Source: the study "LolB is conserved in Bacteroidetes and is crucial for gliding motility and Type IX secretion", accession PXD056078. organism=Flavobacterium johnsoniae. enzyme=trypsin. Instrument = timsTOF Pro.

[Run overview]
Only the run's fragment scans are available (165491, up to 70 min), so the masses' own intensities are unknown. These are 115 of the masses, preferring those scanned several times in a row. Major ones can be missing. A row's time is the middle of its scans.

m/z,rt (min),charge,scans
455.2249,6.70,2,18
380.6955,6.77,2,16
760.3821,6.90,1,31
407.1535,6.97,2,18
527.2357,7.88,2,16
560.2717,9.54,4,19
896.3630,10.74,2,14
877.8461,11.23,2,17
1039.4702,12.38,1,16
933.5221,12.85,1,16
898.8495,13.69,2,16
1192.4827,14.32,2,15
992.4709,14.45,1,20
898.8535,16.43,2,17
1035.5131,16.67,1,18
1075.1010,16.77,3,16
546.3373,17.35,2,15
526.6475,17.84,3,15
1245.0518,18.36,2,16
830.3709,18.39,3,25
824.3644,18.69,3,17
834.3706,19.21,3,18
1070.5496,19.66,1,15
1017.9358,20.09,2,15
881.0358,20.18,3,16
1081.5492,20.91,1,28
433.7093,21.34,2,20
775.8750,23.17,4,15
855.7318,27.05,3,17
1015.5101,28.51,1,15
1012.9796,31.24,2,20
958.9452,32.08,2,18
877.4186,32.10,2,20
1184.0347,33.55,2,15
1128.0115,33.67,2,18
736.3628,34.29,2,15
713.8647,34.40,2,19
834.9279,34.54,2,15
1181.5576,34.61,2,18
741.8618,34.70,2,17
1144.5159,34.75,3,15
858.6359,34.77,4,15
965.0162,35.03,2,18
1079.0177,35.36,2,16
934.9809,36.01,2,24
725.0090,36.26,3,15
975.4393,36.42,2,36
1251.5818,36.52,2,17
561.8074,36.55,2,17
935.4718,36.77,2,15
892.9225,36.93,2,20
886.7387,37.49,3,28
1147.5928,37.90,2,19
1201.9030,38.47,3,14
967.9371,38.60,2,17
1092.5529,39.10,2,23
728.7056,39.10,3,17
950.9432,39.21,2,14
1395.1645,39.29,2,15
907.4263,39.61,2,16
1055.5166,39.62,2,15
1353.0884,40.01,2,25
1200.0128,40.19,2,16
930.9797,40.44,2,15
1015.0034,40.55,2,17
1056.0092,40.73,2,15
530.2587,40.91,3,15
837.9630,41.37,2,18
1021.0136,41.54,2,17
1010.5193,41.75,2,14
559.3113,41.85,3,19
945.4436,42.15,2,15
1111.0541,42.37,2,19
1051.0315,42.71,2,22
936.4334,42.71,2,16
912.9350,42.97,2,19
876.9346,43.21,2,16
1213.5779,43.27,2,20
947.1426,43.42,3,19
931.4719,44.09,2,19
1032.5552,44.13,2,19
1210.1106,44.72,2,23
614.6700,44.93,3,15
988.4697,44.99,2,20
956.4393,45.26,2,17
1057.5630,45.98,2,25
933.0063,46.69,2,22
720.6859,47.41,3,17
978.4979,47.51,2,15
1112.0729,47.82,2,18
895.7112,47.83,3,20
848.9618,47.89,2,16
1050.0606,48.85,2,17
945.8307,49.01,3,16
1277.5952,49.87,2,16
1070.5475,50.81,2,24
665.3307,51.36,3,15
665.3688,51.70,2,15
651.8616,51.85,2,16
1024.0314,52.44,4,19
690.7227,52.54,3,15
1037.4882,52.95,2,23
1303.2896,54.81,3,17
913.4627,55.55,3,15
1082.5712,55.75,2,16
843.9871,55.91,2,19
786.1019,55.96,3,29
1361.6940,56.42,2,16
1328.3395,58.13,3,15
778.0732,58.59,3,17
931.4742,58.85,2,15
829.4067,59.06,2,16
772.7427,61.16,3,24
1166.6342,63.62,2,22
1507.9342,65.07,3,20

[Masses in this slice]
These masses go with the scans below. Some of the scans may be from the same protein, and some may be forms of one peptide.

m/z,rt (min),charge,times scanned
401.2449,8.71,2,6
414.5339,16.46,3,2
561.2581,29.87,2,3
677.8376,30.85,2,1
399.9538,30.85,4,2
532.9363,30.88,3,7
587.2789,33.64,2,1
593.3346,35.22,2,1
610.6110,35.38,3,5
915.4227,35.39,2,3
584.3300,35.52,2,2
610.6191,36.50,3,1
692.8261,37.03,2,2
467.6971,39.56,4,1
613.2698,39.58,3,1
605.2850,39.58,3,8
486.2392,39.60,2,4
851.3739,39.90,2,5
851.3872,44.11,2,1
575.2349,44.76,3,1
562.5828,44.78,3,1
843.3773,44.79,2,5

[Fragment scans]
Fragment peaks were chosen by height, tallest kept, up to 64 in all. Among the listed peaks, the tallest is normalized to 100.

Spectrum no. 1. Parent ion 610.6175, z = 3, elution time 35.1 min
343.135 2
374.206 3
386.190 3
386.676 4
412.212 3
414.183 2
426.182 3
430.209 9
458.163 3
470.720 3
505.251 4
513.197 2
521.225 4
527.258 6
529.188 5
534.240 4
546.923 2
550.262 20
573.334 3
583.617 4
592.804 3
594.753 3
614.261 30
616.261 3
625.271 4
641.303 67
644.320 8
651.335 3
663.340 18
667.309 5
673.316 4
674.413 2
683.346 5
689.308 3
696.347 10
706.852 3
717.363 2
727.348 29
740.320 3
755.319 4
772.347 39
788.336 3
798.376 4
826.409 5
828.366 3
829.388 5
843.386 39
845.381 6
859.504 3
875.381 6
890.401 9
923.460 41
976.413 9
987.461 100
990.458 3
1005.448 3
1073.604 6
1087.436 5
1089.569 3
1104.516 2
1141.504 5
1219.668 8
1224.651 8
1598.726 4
Match: KWDPNMAPYIYM[+15.9949]ER
Confidence: confident
Other candidates: n/a
Source protein: Small ribosomal subunit protein uS2 (rpsB, A5FJG9)
Fragment annotation: 987.461 y7+, 641.303 b5+, 923.460 y7-CH4SO+, 772.347 b6+, 843.386 b7+, 614.261 y4+, 727.348 y5+, 550.262 y4-CH4SO+, 430.209 b3+, 890.401 y6+, 527.258 b4+, 826.409 y6-CH4SO+, 386.676 b6++, 755.319 b6-NH3+, 828.366 b13++, 374.206 internal PYI, 470.720 b8++, 414.183 internal PNMA

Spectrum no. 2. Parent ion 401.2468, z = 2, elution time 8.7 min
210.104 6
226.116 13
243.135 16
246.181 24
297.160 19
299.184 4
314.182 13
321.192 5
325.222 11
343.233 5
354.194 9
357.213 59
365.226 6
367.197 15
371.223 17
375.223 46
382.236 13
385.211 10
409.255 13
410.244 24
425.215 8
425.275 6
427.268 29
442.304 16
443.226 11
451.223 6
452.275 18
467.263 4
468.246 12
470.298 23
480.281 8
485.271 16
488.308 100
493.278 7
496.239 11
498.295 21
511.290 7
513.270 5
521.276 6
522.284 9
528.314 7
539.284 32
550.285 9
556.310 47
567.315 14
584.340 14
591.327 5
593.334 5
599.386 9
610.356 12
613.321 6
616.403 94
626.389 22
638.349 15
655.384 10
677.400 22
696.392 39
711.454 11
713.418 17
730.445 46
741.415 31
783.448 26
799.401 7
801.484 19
Match: ANKIEVK
Confidence: confident
Other candidates: n/a
Source protein: Small ribosomal subunit protein uS2 (rpsB, A5FJG9)
Fragment annotation: 488.308 y4+, 616.403 y5+, 357.213 y3-H2O+, 556.310 b5+, 730.445 y6+, 375.223 y3+, 539.284 b5-NH3+, 427.268 b4+, 246.181 y2+, 410.244 b4-NH3+, 470.298 y4-H2O+, 801.484 p+, 713.418 y6-NH3+, 243.135 internal IE, 485.271 internal NKIE, 638.349 b6-NH3+, 409.255 b4-H2O+, 314.182 b3+, 655.384 b6+, 528.314 a5+

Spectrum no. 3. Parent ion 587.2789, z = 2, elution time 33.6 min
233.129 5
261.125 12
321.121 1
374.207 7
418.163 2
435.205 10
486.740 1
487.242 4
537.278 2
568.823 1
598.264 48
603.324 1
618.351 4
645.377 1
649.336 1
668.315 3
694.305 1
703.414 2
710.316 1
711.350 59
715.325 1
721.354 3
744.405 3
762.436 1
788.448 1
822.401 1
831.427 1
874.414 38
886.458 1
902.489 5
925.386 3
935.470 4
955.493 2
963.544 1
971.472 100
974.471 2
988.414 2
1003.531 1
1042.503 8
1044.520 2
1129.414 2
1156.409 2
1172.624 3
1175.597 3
Match: MAPYIYMER
Confidence: confident
Other candidates: n/a
Source protein: Small ribosomal subunit protein uS2 (rpsB, A5FJG9)
Fragment annotation: 971.472 y7+, 711.350 y5+, 598.264 y4+, 874.414 y6+, 261.125 internal PY, 435.205 y3+, 1042.503 y8+, 374.207 internal PYI, 233.129 internal PY-CO, 668.315 internal PYIYM

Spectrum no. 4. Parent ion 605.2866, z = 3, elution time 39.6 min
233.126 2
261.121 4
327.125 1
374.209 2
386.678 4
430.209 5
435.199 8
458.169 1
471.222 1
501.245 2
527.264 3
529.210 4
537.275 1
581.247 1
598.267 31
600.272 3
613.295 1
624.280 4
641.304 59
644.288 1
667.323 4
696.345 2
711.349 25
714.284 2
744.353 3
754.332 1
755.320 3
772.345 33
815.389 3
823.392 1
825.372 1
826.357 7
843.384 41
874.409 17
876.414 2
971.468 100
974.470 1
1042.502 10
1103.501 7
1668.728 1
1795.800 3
Against scan 1, this peptide measures about 15.99 Da lighter. The peaks in common include scan 1's b3+, b4+, b5+, b6+, b6++ and b7+. Moved by the same mass: that scan's y4+ to 598.267, y5+ to 711.349, y6+ to 874.409, y7+ to 971.468.
Match: KWDPNMAPYIYMER
Confidence: confident
Other candidates: n/a
Source protein: Small ribosomal subunit protein uS2 (rpsB, A5FJG9)
Fragment annotation: 971.468 y7+, 641.304 b5+, 843.384 b7+, 772.345 b6+, 598.267 y4+, 711.349 y5+, 874.409 y6+, 1042.502 y8+, 435.199 y3+, 826.357 b7-NH3+, 1103.501 b9+, 430.209 b3+, 624.280 b5-NH3+, 386.678 b6++, 527.264 b4+, 815.389 a7+, 744.353 a6+, 755.320 b6-NH3+, 374.209 internal PYI, 825.372 b7-H2O+, 458.169 internal DPNM, 754.332 b6-H2O+, 581.247 y4-NH3+, 537.275 internal PYIY, 1668.728 y13-NH3+

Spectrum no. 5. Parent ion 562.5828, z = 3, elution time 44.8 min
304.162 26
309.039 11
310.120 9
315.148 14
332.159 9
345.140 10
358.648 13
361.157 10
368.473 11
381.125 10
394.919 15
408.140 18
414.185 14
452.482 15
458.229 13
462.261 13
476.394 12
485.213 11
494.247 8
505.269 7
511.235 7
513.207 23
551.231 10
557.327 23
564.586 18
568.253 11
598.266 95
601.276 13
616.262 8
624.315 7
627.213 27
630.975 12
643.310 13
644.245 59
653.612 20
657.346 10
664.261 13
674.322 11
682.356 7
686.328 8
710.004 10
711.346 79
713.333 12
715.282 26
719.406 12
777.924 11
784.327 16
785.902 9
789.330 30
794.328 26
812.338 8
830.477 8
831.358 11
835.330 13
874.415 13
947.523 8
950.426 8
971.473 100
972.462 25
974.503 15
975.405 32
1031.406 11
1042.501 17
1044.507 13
Against scan 4, the neutral mass is about 128.11 Da lighter. Recurring here: scan 4's y4+, y5+, y6+, y7+ and y8+. Shifted by that mass: scan 4's b6+ to 644.245 (b5+ here), b7+ to 715.282 (b6+ here), b9+ to 975.405 (b8+ here).
Match: WDPNMAPYIYMER
Confidence: confident
Other candidates: n/a
Source protein: Small ribosomal subunit protein uS2 (rpsB, A5FJG9)
Fragment annotation: 971.473 y7+, 598.266 y4+, 711.346 y5+, 644.245 b5+, 975.405 b8+, 627.213 b5-NH3+, 304.162 y2+, 794.328 b7-H2O+, 715.282 b6+, 513.207 b4+, 1042.501 y8+, 874.415 y6+, 485.213 a4+, 332.159 internal APY, 812.338 b7+, 511.235 internal PNMAP

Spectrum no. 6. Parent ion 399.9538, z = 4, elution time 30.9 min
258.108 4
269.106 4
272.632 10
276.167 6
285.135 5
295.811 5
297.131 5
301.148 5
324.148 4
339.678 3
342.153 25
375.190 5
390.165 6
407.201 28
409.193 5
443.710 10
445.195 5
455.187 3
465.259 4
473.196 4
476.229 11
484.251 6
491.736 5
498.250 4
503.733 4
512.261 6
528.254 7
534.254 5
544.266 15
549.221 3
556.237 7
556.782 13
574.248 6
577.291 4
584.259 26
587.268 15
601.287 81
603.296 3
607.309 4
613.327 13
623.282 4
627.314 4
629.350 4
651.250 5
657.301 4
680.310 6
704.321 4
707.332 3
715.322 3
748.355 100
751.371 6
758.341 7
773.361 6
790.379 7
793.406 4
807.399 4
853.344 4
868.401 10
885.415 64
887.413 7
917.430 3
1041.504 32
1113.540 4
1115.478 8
Match: ELLEAGVHFGHMTR
Confidence: confident
Other candidates: n/a
Source protein: Small ribosomal subunit protein uS2 (rpsB, A5FJG9)
Fragment annotation: 748.355 y6+, 601.287 y5+, 885.415 y7+, 1041.504 y9+, 584.259 y5-NH3+, 544.266 y4+, 276.167 y2+, 285.135 internal HF, 295.811 y7+++, 301.148 y5++, 269.106 internal HM, 258.108 internal EAG, 473.196 internal FGHM

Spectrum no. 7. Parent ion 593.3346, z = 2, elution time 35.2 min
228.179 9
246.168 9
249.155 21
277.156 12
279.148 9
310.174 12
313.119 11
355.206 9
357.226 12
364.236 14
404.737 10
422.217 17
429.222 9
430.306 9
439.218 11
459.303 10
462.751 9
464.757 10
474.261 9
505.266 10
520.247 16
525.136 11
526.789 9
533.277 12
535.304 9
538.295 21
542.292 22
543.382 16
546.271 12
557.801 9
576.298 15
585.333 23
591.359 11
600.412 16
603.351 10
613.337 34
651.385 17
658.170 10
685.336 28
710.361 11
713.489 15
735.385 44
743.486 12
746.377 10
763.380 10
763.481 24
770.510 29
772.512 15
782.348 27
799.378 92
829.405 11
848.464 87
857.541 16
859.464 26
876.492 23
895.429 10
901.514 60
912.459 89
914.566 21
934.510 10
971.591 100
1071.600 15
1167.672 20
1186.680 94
Match: NGIHIIN[+0.9840]LYK
Confidence: possible
Other candidates: n/a
Source protein: Small ribosomal subunit protein uS2 (rpsB, A5FJG9), if the peptide is right
Fragment annotation: 901.514 y7+, 859.464 b8-NH3+, 876.492 b8+, 538.295 y4+, 422.217 b4+, 1071.600 y9+, 310.174 y2+, 746.377 b7-NH3+, 535.304 b5+

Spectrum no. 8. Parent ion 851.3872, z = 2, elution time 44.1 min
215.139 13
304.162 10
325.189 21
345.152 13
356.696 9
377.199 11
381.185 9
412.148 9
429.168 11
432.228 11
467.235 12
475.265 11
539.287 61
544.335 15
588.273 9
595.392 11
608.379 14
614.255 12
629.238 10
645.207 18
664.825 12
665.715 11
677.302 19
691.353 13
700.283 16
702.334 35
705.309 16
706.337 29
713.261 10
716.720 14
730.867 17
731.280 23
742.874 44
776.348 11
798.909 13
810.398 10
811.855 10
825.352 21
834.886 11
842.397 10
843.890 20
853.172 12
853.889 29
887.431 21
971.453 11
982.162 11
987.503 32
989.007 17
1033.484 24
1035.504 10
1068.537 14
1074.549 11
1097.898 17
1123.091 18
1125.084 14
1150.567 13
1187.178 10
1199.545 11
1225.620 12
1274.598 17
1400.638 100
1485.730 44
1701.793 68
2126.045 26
Match: WDPNM[+15.9949]APYIYMER
Confidence: likely
Other candidates: WDPNMAPYIYM[+15.9949]ER [unlikely]
Positional isomers that this scan does not fully resolve.
Source protein: Small ribosomal subunit protein uS2 (rpsB, A5FJG9), if the peptide is right
Fragment annotation (first sequence): 1400.638 y11+, 731.280 b6+, 971.453 y7+, 713.261 b6-H2O+, 304.162 y2+

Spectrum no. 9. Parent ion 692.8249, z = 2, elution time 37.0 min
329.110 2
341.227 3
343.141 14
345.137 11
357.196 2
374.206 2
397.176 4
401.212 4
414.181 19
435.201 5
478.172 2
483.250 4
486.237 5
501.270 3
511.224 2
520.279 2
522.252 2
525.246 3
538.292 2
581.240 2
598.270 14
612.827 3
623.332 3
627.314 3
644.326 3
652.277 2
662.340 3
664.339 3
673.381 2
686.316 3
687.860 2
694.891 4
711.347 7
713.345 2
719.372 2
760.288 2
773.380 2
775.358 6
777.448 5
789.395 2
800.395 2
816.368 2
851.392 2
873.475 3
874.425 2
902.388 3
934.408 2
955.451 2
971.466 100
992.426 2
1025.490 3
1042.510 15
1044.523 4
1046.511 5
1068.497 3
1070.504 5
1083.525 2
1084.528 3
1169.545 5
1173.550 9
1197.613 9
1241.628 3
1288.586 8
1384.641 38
Relative to scan 3, the neutral mass is about 211.09 Da heavier. Shared peaks include scan 3's y3+, y4+, y5+, y6+, y7+ and y8+.
Match: PNMAPYIYMER
Confidence: confident
Other candidates: n/a
Source protein: Small ribosomal subunit protein uS2 (rpsB, A5FJG9)
Fragment annotation: 971.466 y7+, 1384.641 p+, 414.181 b4+, 1042.510 y8+, 598.270 y4+, 343.141 b3+, 1173.550 y9+, 711.347 y5+, 486.237 y7++, 435.201 y3+, 1025.490 y8-NH3+, 511.224 b5+, 874.425 y6+, 581.240 y4-NH3+, 374.206 internal PYI

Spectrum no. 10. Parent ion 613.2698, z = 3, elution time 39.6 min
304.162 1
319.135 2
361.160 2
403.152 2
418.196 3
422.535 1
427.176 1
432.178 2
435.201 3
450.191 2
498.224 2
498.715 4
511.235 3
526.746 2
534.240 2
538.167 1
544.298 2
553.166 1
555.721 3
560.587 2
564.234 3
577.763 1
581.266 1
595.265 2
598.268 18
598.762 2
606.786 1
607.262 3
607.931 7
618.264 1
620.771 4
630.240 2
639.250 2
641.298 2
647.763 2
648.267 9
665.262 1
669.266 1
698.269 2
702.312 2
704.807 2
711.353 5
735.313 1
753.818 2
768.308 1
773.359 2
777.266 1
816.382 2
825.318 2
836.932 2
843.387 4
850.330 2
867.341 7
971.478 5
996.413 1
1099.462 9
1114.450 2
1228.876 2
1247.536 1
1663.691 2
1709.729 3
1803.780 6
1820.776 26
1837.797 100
Compared with scan 4, the neutral mass is about 23.95 Da heavier. Recurring here: scan 4's y3+, y4+, y5+ and y7+. Shifted by that mass: scan 4's b5+ to 665.262, b7+ to 867.341.
Match: KWDPNMAPYIYMER and an aluminium ion in place of three protons (+23.958 Da), position not fixed by the fragments
Confidence: probable
Other candidates: n/a
Source protein: Small ribosomal subunit protein uS2 (rpsB, A5FJG9)
Fragment annotation: 1837.797 p+, 598.268 y4+, 867.341 b7+, 971.478 y7+, 711.353 y5+, 620.771 b10++, 555.721 b9-NH3++, 564.234 b9++, 607.262 p-H2O+++, 1709.729 y13+, 511.235 internal PNMAP, 435.201 y3+, 1663.691 b13+, 850.330 b7-NH3+, 702.312 b11++, 304.162 y2+, 665.262 b5+

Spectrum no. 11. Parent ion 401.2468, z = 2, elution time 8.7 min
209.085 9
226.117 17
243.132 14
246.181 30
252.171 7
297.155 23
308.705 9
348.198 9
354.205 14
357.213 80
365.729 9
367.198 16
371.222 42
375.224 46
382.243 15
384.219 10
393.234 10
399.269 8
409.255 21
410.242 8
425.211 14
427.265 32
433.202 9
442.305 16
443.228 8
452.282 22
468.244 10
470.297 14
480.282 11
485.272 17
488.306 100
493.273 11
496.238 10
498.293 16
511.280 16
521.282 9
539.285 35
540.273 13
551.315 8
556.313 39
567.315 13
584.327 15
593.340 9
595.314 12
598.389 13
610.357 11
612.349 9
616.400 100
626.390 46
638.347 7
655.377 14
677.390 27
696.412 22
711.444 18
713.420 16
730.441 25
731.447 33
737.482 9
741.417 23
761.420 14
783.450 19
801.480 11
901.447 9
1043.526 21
Same precursor as scan 2 and at about the same time. Recurring here: scan 2's b4+, b5+, b6+, y2+, y3+, y4+, y5+ and y6+.
Match: ANKIEVK
Confidence: confident
Other candidates: n/a
Source protein: Small ribosomal subunit protein uS2 (rpsB, A5FJG9)
Fragment annotation: 616.400 y5+, 488.306 y4+, 357.213 y3-H2O+, 375.224 y3+, 556.313 b5+, 539.285 b5-NH3+, 427.265 b4+, 246.181 y2+, 730.441 y6+, 297.155 b3-NH3+, 409.255 b4-H2O+, 485.272 internal NKIE, 713.420 y6-NH3+, 243.132 internal IE, 470.297 y4-H2O+, 655.377 b6+, 598.389 y5-H2O+, 801.480 p+, 365.729 y6++, 308.705 y5++, 410.242 b4-NH3+, 399.269 a4+, 638.347 b6-NH3+

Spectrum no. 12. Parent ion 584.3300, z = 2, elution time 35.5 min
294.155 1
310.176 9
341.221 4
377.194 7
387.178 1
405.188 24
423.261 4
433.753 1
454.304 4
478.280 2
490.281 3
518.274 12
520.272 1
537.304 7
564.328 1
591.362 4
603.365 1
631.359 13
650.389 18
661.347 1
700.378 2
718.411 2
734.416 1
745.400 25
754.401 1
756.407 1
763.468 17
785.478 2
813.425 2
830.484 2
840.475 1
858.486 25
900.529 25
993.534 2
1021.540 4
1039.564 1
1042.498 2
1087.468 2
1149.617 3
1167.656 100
Match: N[-17.0265]GIHIINLYK
Confidence: likely
Other candidates: n/a
Source protein: Small ribosomal subunit protein uS2 (rpsB, A5FJG9), if the peptide is right
Fragment annotation: 1167.656 p+, 858.486 b8+, 745.400 b7+, 900.529 y7+, 405.188 b4+, 650.389 y5+, 763.468 y6+, 631.359 b6+, 518.274 b5+, 310.176 y2+, 377.194 a4+, 537.304 y4+, 341.221 internal IIN, 454.304 internal IINL, 1021.540 b9+, 423.261 y3+, 490.281 a5+, 478.280 internal HIIN, 830.484 a8+, 840.475 b8-H2O+, 603.365 a6+, 387.178 b4-H2O+, 520.272 y4-NH3+

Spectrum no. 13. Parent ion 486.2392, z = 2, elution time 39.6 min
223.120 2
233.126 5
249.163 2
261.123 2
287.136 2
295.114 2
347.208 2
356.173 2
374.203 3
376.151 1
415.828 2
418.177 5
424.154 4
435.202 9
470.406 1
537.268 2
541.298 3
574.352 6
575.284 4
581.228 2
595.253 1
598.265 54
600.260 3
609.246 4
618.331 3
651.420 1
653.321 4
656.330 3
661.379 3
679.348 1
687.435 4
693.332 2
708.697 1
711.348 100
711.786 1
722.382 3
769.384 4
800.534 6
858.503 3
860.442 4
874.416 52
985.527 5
Against scan 3, this peptide measures about 202.08 Da lighter. Recurring here: scan 3's y3+, y4+, y5+ and y6+.
Match: PYIYMER
Confidence: probable
Other candidates: n/a
Source protein: Small ribosomal subunit protein uS2 (rpsB, A5FJG9)
Fragment annotation: 711.348 y5+, 598.265 y4+, 874.416 y6+, 435.202 y3+, 233.126 a2+, 418.177 y3-NH3+, 424.154 internal YME, 374.203 b3+, 356.173 y5++, 261.123 b2+, 581.228 y4-NH3+, 693.332 y5-H2O+, 537.268 b4+, 287.136 y2-NH3+

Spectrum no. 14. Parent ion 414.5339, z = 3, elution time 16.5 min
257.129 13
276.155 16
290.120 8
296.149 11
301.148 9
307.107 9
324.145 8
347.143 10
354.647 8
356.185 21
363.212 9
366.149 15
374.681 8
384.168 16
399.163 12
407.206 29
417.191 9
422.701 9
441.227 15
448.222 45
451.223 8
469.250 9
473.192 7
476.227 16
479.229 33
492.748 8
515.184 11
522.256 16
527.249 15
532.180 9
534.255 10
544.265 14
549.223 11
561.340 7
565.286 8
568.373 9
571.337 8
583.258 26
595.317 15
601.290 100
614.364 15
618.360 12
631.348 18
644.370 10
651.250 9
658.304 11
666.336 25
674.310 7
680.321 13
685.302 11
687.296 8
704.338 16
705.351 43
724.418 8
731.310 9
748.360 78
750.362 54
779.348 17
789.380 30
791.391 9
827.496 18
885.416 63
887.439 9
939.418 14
Against scan 6, the neutral mass is about 355.21 Da lighter. Shared peaks include that scan's y4+, y5+, y5++, y6+ and y7+.
Match: EAGVHFGHMTR
Confidence: confident
Other candidates: n/a
Source protein: Small ribosomal subunit protein uS2 (rpsB, A5FJG9)
Fragment annotation: 601.290 y5+, 748.360 y6+, 885.416 y7+, 407.206 y3+, 476.227 b5-H2O+, 527.249 y4-NH3+, 441.227 internal GVHF, 544.265 y4+, 680.321 b7-H2O+, 301.148 y5++, 492.748 y8++, 374.681 y6++

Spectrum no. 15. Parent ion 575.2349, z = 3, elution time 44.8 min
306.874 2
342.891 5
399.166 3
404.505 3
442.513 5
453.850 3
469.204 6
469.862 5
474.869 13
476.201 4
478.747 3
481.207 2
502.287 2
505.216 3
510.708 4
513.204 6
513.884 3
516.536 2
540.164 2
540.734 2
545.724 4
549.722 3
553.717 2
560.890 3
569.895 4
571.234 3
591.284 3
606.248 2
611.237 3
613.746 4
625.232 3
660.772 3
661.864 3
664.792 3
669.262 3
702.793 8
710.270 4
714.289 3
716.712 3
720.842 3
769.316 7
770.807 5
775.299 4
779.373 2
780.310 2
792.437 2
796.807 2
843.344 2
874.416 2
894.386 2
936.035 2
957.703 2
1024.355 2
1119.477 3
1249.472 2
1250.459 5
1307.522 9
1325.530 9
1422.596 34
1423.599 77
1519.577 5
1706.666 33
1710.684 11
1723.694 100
Match: WDPNMAPYIYMER with a calcium ion in place of two protons (+37.947 Da) (unlocalised)
Confidence: probable
Other candidates: n/a
Source protein: Small ribosomal subunit protein uS2 (rpsB, A5FJG9)
Fragment annotation: 1723.694 p+, 1422.596 y11+, 474.869 y11+++, 1307.522 y10-H2O+, 1325.530 y10+, 702.793 y11-H2O++, 769.316 y12++, 513.204 b4+, 1519.577 y12-H2O+, 505.216 y7++, 399.166 b3+, 606.248 y9++, 540.734 y8++

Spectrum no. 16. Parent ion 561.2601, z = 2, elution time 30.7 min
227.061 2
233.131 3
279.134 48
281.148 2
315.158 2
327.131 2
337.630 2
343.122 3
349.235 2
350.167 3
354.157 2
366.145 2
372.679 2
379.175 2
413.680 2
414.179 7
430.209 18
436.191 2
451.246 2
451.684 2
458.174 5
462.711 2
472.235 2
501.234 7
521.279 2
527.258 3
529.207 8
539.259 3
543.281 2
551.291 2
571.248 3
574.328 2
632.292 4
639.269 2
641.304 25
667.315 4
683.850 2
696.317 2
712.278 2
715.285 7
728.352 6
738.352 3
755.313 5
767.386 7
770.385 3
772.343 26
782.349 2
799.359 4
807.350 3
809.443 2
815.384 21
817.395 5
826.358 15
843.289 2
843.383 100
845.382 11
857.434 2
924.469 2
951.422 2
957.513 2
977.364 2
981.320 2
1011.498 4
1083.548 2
Compared with scan 4, the neutral mass is about 692.33 Da lighter. Shared peaks include scan 4's b3+, b4+, b5+, b6+ and b7+. Shifted by that mass: that scan's y7+ to 279.134 (y2+ here), y8+ to 350.167 (y3+ here).
Match: KWDPNMAPY
Confidence: confident
Other candidates: n/a
Source protein: Small ribosomal subunit protein uS2 (rpsB, A5FJG9)
Fragment annotation: 843.383 b7+, 279.134 y2+, 772.343 b6+, 641.304 b5+, 815.384 a7+, 430.209 b3+, 826.358 b7-NH3+, 414.179 internal PNMA, 458.174 internal DPNM, 755.313 b6-NH3+, 350.167 y3+, 527.258 b4+, 413.680 b7-NH3++, 327.131 internal DPN

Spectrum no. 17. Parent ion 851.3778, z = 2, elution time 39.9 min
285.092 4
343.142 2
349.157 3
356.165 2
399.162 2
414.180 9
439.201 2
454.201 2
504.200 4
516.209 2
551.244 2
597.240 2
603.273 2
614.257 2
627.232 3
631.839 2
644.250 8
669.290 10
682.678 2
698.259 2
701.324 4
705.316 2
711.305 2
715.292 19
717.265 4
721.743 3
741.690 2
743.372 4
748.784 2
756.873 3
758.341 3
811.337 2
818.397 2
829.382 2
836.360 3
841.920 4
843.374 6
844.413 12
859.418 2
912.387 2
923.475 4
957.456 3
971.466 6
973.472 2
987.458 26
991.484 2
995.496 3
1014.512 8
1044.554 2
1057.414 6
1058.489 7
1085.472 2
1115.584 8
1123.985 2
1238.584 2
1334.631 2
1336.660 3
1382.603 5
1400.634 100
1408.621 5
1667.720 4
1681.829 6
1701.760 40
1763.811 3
Against scan 1, the neutral mass is about 128.09 Da lighter. Recurring here: that scan's y4+ and y7+. Moved by the same mass: that scan's b4+ to 399.162 (b3+ here), b6+ to 644.250 (b5+ here), b7+ to 715.292 (b6+ here).
Match: WDPNMAPYIYM[+15.9949]ER
Confidence: confident
Other candidates: n/a
Source protein: Small ribosomal subunit protein uS2 (rpsB, A5FJG9)
Fragment annotation: 1400.634 y11+, 987.458 y7+, 715.292 b6+, 414.180 internal PNMA, 644.250 b5+, 1058.489 y8+, 1382.603 y11-H2O+, 758.341 y12++, 627.232 b5-NH3+, 698.259 b6-NH3+, 614.257 y4+, 597.240 y4-NH3+, 399.162 b3+, 343.142 internal PNM

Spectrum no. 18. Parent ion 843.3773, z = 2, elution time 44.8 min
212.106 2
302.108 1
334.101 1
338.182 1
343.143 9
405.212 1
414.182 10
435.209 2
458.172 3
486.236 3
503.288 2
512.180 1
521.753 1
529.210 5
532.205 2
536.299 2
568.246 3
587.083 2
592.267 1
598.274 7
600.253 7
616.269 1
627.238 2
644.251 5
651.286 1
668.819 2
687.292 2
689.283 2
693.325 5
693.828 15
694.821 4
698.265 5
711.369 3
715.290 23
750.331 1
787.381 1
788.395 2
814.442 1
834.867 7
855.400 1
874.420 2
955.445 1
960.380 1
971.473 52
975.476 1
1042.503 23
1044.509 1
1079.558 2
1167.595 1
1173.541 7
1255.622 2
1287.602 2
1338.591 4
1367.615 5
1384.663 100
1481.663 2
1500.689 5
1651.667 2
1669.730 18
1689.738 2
Same neutral mass as scan 5, in a different charge state and at about the same time. The peaks in common include that scan's b5+, b6+, y4+, y6+, y7+ and y8+.
Match: WDPNMAPYIYMER
Confidence: confident
Other candidates: n/a
Source protein: Small ribosomal subunit protein uS2 (rpsB, A5FJG9)
Fragment annotation: 1384.663 y11+, 971.473 y7+, 1042.503 y8+, 715.290 b6+, 414.182 internal PNMA, 343.143 internal PNM, 834.867 p-NH3++, 1173.541 y9+, 598.274 y4+, 698.265 b6-NH3+, 693.325 y5-H2O+, 1367.615 y11-NH3+, 644.251 b5+, 486.236 y7++, 458.172 internal DPNM, 687.292 a6+, 1481.663 y12-H2O+, 1287.602 y10+, 874.420 y6+, 435.209 y3+, 750.331 y12++, 521.753 y8++, 302.108 b2+

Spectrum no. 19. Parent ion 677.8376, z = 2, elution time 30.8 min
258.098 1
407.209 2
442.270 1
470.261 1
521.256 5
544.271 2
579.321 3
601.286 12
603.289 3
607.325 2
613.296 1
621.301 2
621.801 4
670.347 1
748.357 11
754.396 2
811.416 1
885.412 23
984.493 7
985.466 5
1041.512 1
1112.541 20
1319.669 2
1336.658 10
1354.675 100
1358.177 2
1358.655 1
Relative to scan 14, the neutral mass is about 113.08 Da heavier. Shared peaks include scan 14's y3+, y4+, y5+, y6+ and y7+.
Match: LEAGVHFGHMTR
Confidence: confident
Other candidates: n/a
Source protein: Small ribosomal subunit protein uS2 (rpsB, A5FJG9)
Fragment annotation: 1354.675 p+, 885.412 y7+, 1112.541 y10+, 601.286 y5+, 748.357 y6+, 984.493 y8+, 521.256 y9++, 407.209 y3+, 754.396 b7+, 544.271 y4+, 621.301 y11++, 607.325 b6+, 442.270 a5+, 1041.512 y9+, 470.261 b5+, 811.416 b8+

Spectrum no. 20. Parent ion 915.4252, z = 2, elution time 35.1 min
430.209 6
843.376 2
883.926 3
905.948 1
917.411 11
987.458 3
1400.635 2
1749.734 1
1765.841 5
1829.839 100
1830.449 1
The same neutral mass as scan 1, at another charge and at about the same time. The peaks in common include scan 1's b3+, b7+ and y7+.
Match: KWDPNMAPYIYM[+15.9949]ER
Confidence: possible
Other candidates: n/a
Source protein: Small ribosomal subunit protein uS2 (rpsB, A5FJG9), if the peptide is right
Fragment annotation: 1829.839 p+, 430.209 b3+, 987.458 y7+, 843.376 b7+, 1400.635 y11+

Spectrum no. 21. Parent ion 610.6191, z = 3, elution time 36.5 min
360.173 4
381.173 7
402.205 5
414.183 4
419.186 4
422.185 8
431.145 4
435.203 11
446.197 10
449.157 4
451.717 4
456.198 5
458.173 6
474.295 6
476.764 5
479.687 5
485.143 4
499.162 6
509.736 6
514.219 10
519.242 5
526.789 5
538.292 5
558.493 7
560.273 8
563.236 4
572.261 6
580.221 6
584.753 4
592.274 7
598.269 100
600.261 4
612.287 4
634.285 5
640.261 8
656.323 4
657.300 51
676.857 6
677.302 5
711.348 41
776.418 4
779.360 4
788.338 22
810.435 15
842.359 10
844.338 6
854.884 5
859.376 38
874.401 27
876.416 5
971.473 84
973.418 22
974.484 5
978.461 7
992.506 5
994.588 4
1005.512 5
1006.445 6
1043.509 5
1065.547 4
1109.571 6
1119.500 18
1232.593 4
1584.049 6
Against scan 4, this peptide measures about 16.00 Da heavier. The peaks in common include scan 4's y3+, y4+, y5+, y6+ and y7+. Moved by the same mass: scan 4's b6+ to 788.338, b7+ to 859.376, b9+ to 1119.500.
Match: KWDPNM[+15.9949]APYIYMER
Confidence: likely
Other candidates: KW[+15.9949]DPNMAPYIYMER [unlikely]
Positional isomers that this scan does not fully resolve.
Source protein: Small ribosomal subunit protein uS2 (rpsB, A5FJG9)
Fragment annotation (first sequence): 598.269 y4+, 971.473 y7+, 711.348 y5+, 859.376 b7+, 874.401 y6+, 788.338 b6+, 1119.500 b9+, 435.203 y3+, 842.359 b7-NH3+, 1232.593 b10+

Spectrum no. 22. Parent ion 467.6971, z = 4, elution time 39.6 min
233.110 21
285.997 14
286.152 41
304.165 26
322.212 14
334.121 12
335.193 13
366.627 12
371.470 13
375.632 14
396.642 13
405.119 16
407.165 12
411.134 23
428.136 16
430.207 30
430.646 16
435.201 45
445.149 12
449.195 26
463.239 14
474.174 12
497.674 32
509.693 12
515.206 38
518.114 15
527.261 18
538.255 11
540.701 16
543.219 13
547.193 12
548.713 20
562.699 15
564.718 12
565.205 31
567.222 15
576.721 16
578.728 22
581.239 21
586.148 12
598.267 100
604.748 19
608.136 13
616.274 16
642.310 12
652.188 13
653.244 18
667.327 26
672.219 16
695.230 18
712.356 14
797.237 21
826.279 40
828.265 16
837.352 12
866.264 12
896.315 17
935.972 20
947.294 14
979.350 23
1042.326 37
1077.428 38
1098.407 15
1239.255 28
Match: KWDPNM[+15.9949]APYIYMER plus a calcium ion in place of two protons (+37.947 Da), site not determined
Confidence: unlikely
Other candidates: KW[+15.9949]DPNMAPYIYMER, carrying a calcium ion in place of two protons (+37.947 Da) at an undetermined site [unlikely]
Positional isomers that this scan does not fully resolve.
Source protein: Small ribosomal subunit protein uS2 (rpsB, A5FJG9), if the peptide is right
Fragment annotation (first sequence): 598.267 y4+, 435.201 y3+, 286.152 y2-H2O+, 826.279 b6+, 565.205 b4+, 304.165 y2+, 581.239 y4-NH3+, 547.193 b4-H2O+

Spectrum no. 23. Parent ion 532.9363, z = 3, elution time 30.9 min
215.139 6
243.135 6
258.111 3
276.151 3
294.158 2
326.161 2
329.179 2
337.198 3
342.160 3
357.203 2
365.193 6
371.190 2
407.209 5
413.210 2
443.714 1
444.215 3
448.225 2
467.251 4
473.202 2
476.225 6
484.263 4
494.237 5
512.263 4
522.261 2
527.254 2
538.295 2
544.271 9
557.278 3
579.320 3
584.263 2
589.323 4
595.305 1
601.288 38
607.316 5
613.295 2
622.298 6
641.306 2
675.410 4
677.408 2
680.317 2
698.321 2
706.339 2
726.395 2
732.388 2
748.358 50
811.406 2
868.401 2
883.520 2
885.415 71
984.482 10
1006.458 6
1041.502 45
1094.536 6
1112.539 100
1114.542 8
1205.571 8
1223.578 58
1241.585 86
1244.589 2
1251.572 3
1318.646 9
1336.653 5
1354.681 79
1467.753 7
The same neutral mass as scan 6, in a different charge state and at about the same time. Recurring here: that scan's y4+, y5+, y6+, y7+ and y9+.
Match: ELLEAGVHFGHMTR
Confidence: confident
Other candidates: n/a
Source protein: Small ribosomal subunit protein uS2 (rpsB, A5FJG9)
Fragment annotation: 1112.539 y10+, 1241.585 y11+, 1354.681 y12+, 885.415 y7+, 1223.578 y11-H2O+, 748.358 y6+, 1041.502 y9+, 601.288 y5+, 984.482 y8+, 544.271 y4+, 1467.753 y13+, 365.193 internal AGVH, 243.135 b2+, 215.139 a2+, 1094.536 y10-H2O+, 1336.653 y12-H2O+, 407.209 y3+, 467.251 b4-H2O+, 258.111 internal EAG, 584.263 y5-NH3+, 527.254 p-NH3+++, 371.190 internal LEAG, 538.295 b5-H2O+, 868.401 y7-NH3+, 294.158 internal GVH, 595.305 b6-H2O+

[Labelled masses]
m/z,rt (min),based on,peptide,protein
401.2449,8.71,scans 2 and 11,ANKIEVK,rpsB
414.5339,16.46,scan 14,EAGVHFGHMTR,rpsB
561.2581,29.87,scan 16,KWDPNMAPY,rpsB
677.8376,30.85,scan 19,LEAGVHFGHMTR,rpsB
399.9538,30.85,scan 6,ELLEAGVHFGHMTR,rpsB
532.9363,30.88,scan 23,ELLEAGVHFGHMTR,rpsB
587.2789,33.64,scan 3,MAPYIYMER,rpsB
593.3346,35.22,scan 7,NGIHIIN[+0.9840]LYK (uncertain),"rpsB, if the peptide is right"
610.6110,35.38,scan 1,KWDPNMAPYIYM[+15.9949]ER,rpsB
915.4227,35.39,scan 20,KWDPNMAPYIYM[+15.9949]ER (uncertain),"rpsB, if the peptide is right"
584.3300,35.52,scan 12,N[-17.0265]GIHIINLYK (uncertain),"rpsB, if the peptide is right"
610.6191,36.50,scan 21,KWDPNM[+15.9949]APYIYMER (site uncertain),rpsB
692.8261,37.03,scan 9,PNMAPYIYMER,rpsB
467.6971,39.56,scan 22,KWDPNM[+15.9949]APYIYMER with a calcium ion in place of two protons (+37.947 Da); the site is not settled (only a guess),"rpsB, if the peptide is right"
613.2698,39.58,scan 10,"KWDPNMAPYIYMER plus an aluminium ion in place of three protons (+23.958 Da), site not determined",rpsB
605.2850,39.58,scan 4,KWDPNMAPYIYMER,rpsB
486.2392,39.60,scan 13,PYIYMER,rpsB
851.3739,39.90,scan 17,WDPNMAPYIYM[+15.9949]ER,rpsB
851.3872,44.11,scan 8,WDPNM[+15.9949]APYIYMER (uncertain),"rpsB, if the peptide is right"
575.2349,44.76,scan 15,"WDPNMAPYIYMER plus a calcium ion in place of two protons (+37.947 Da), site not determined",rpsB
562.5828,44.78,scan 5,WDPNMAPYIYMER,rpsB
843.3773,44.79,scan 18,WDPNMAPYIYMER,rpsB

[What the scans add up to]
- Scans 1, 2, 3, 4, 5, 6, 9, 10, 11, 13, 14, 15, 16, 17, 18, 19, 21 and 23: 10 peptides of Small ribosomal subunit protein uS2 (rpsB, A5FJG9). These scans cover residues 2-36 of its 254 residues. Scans 7, 8, 12, 20 and 22 may belong here too.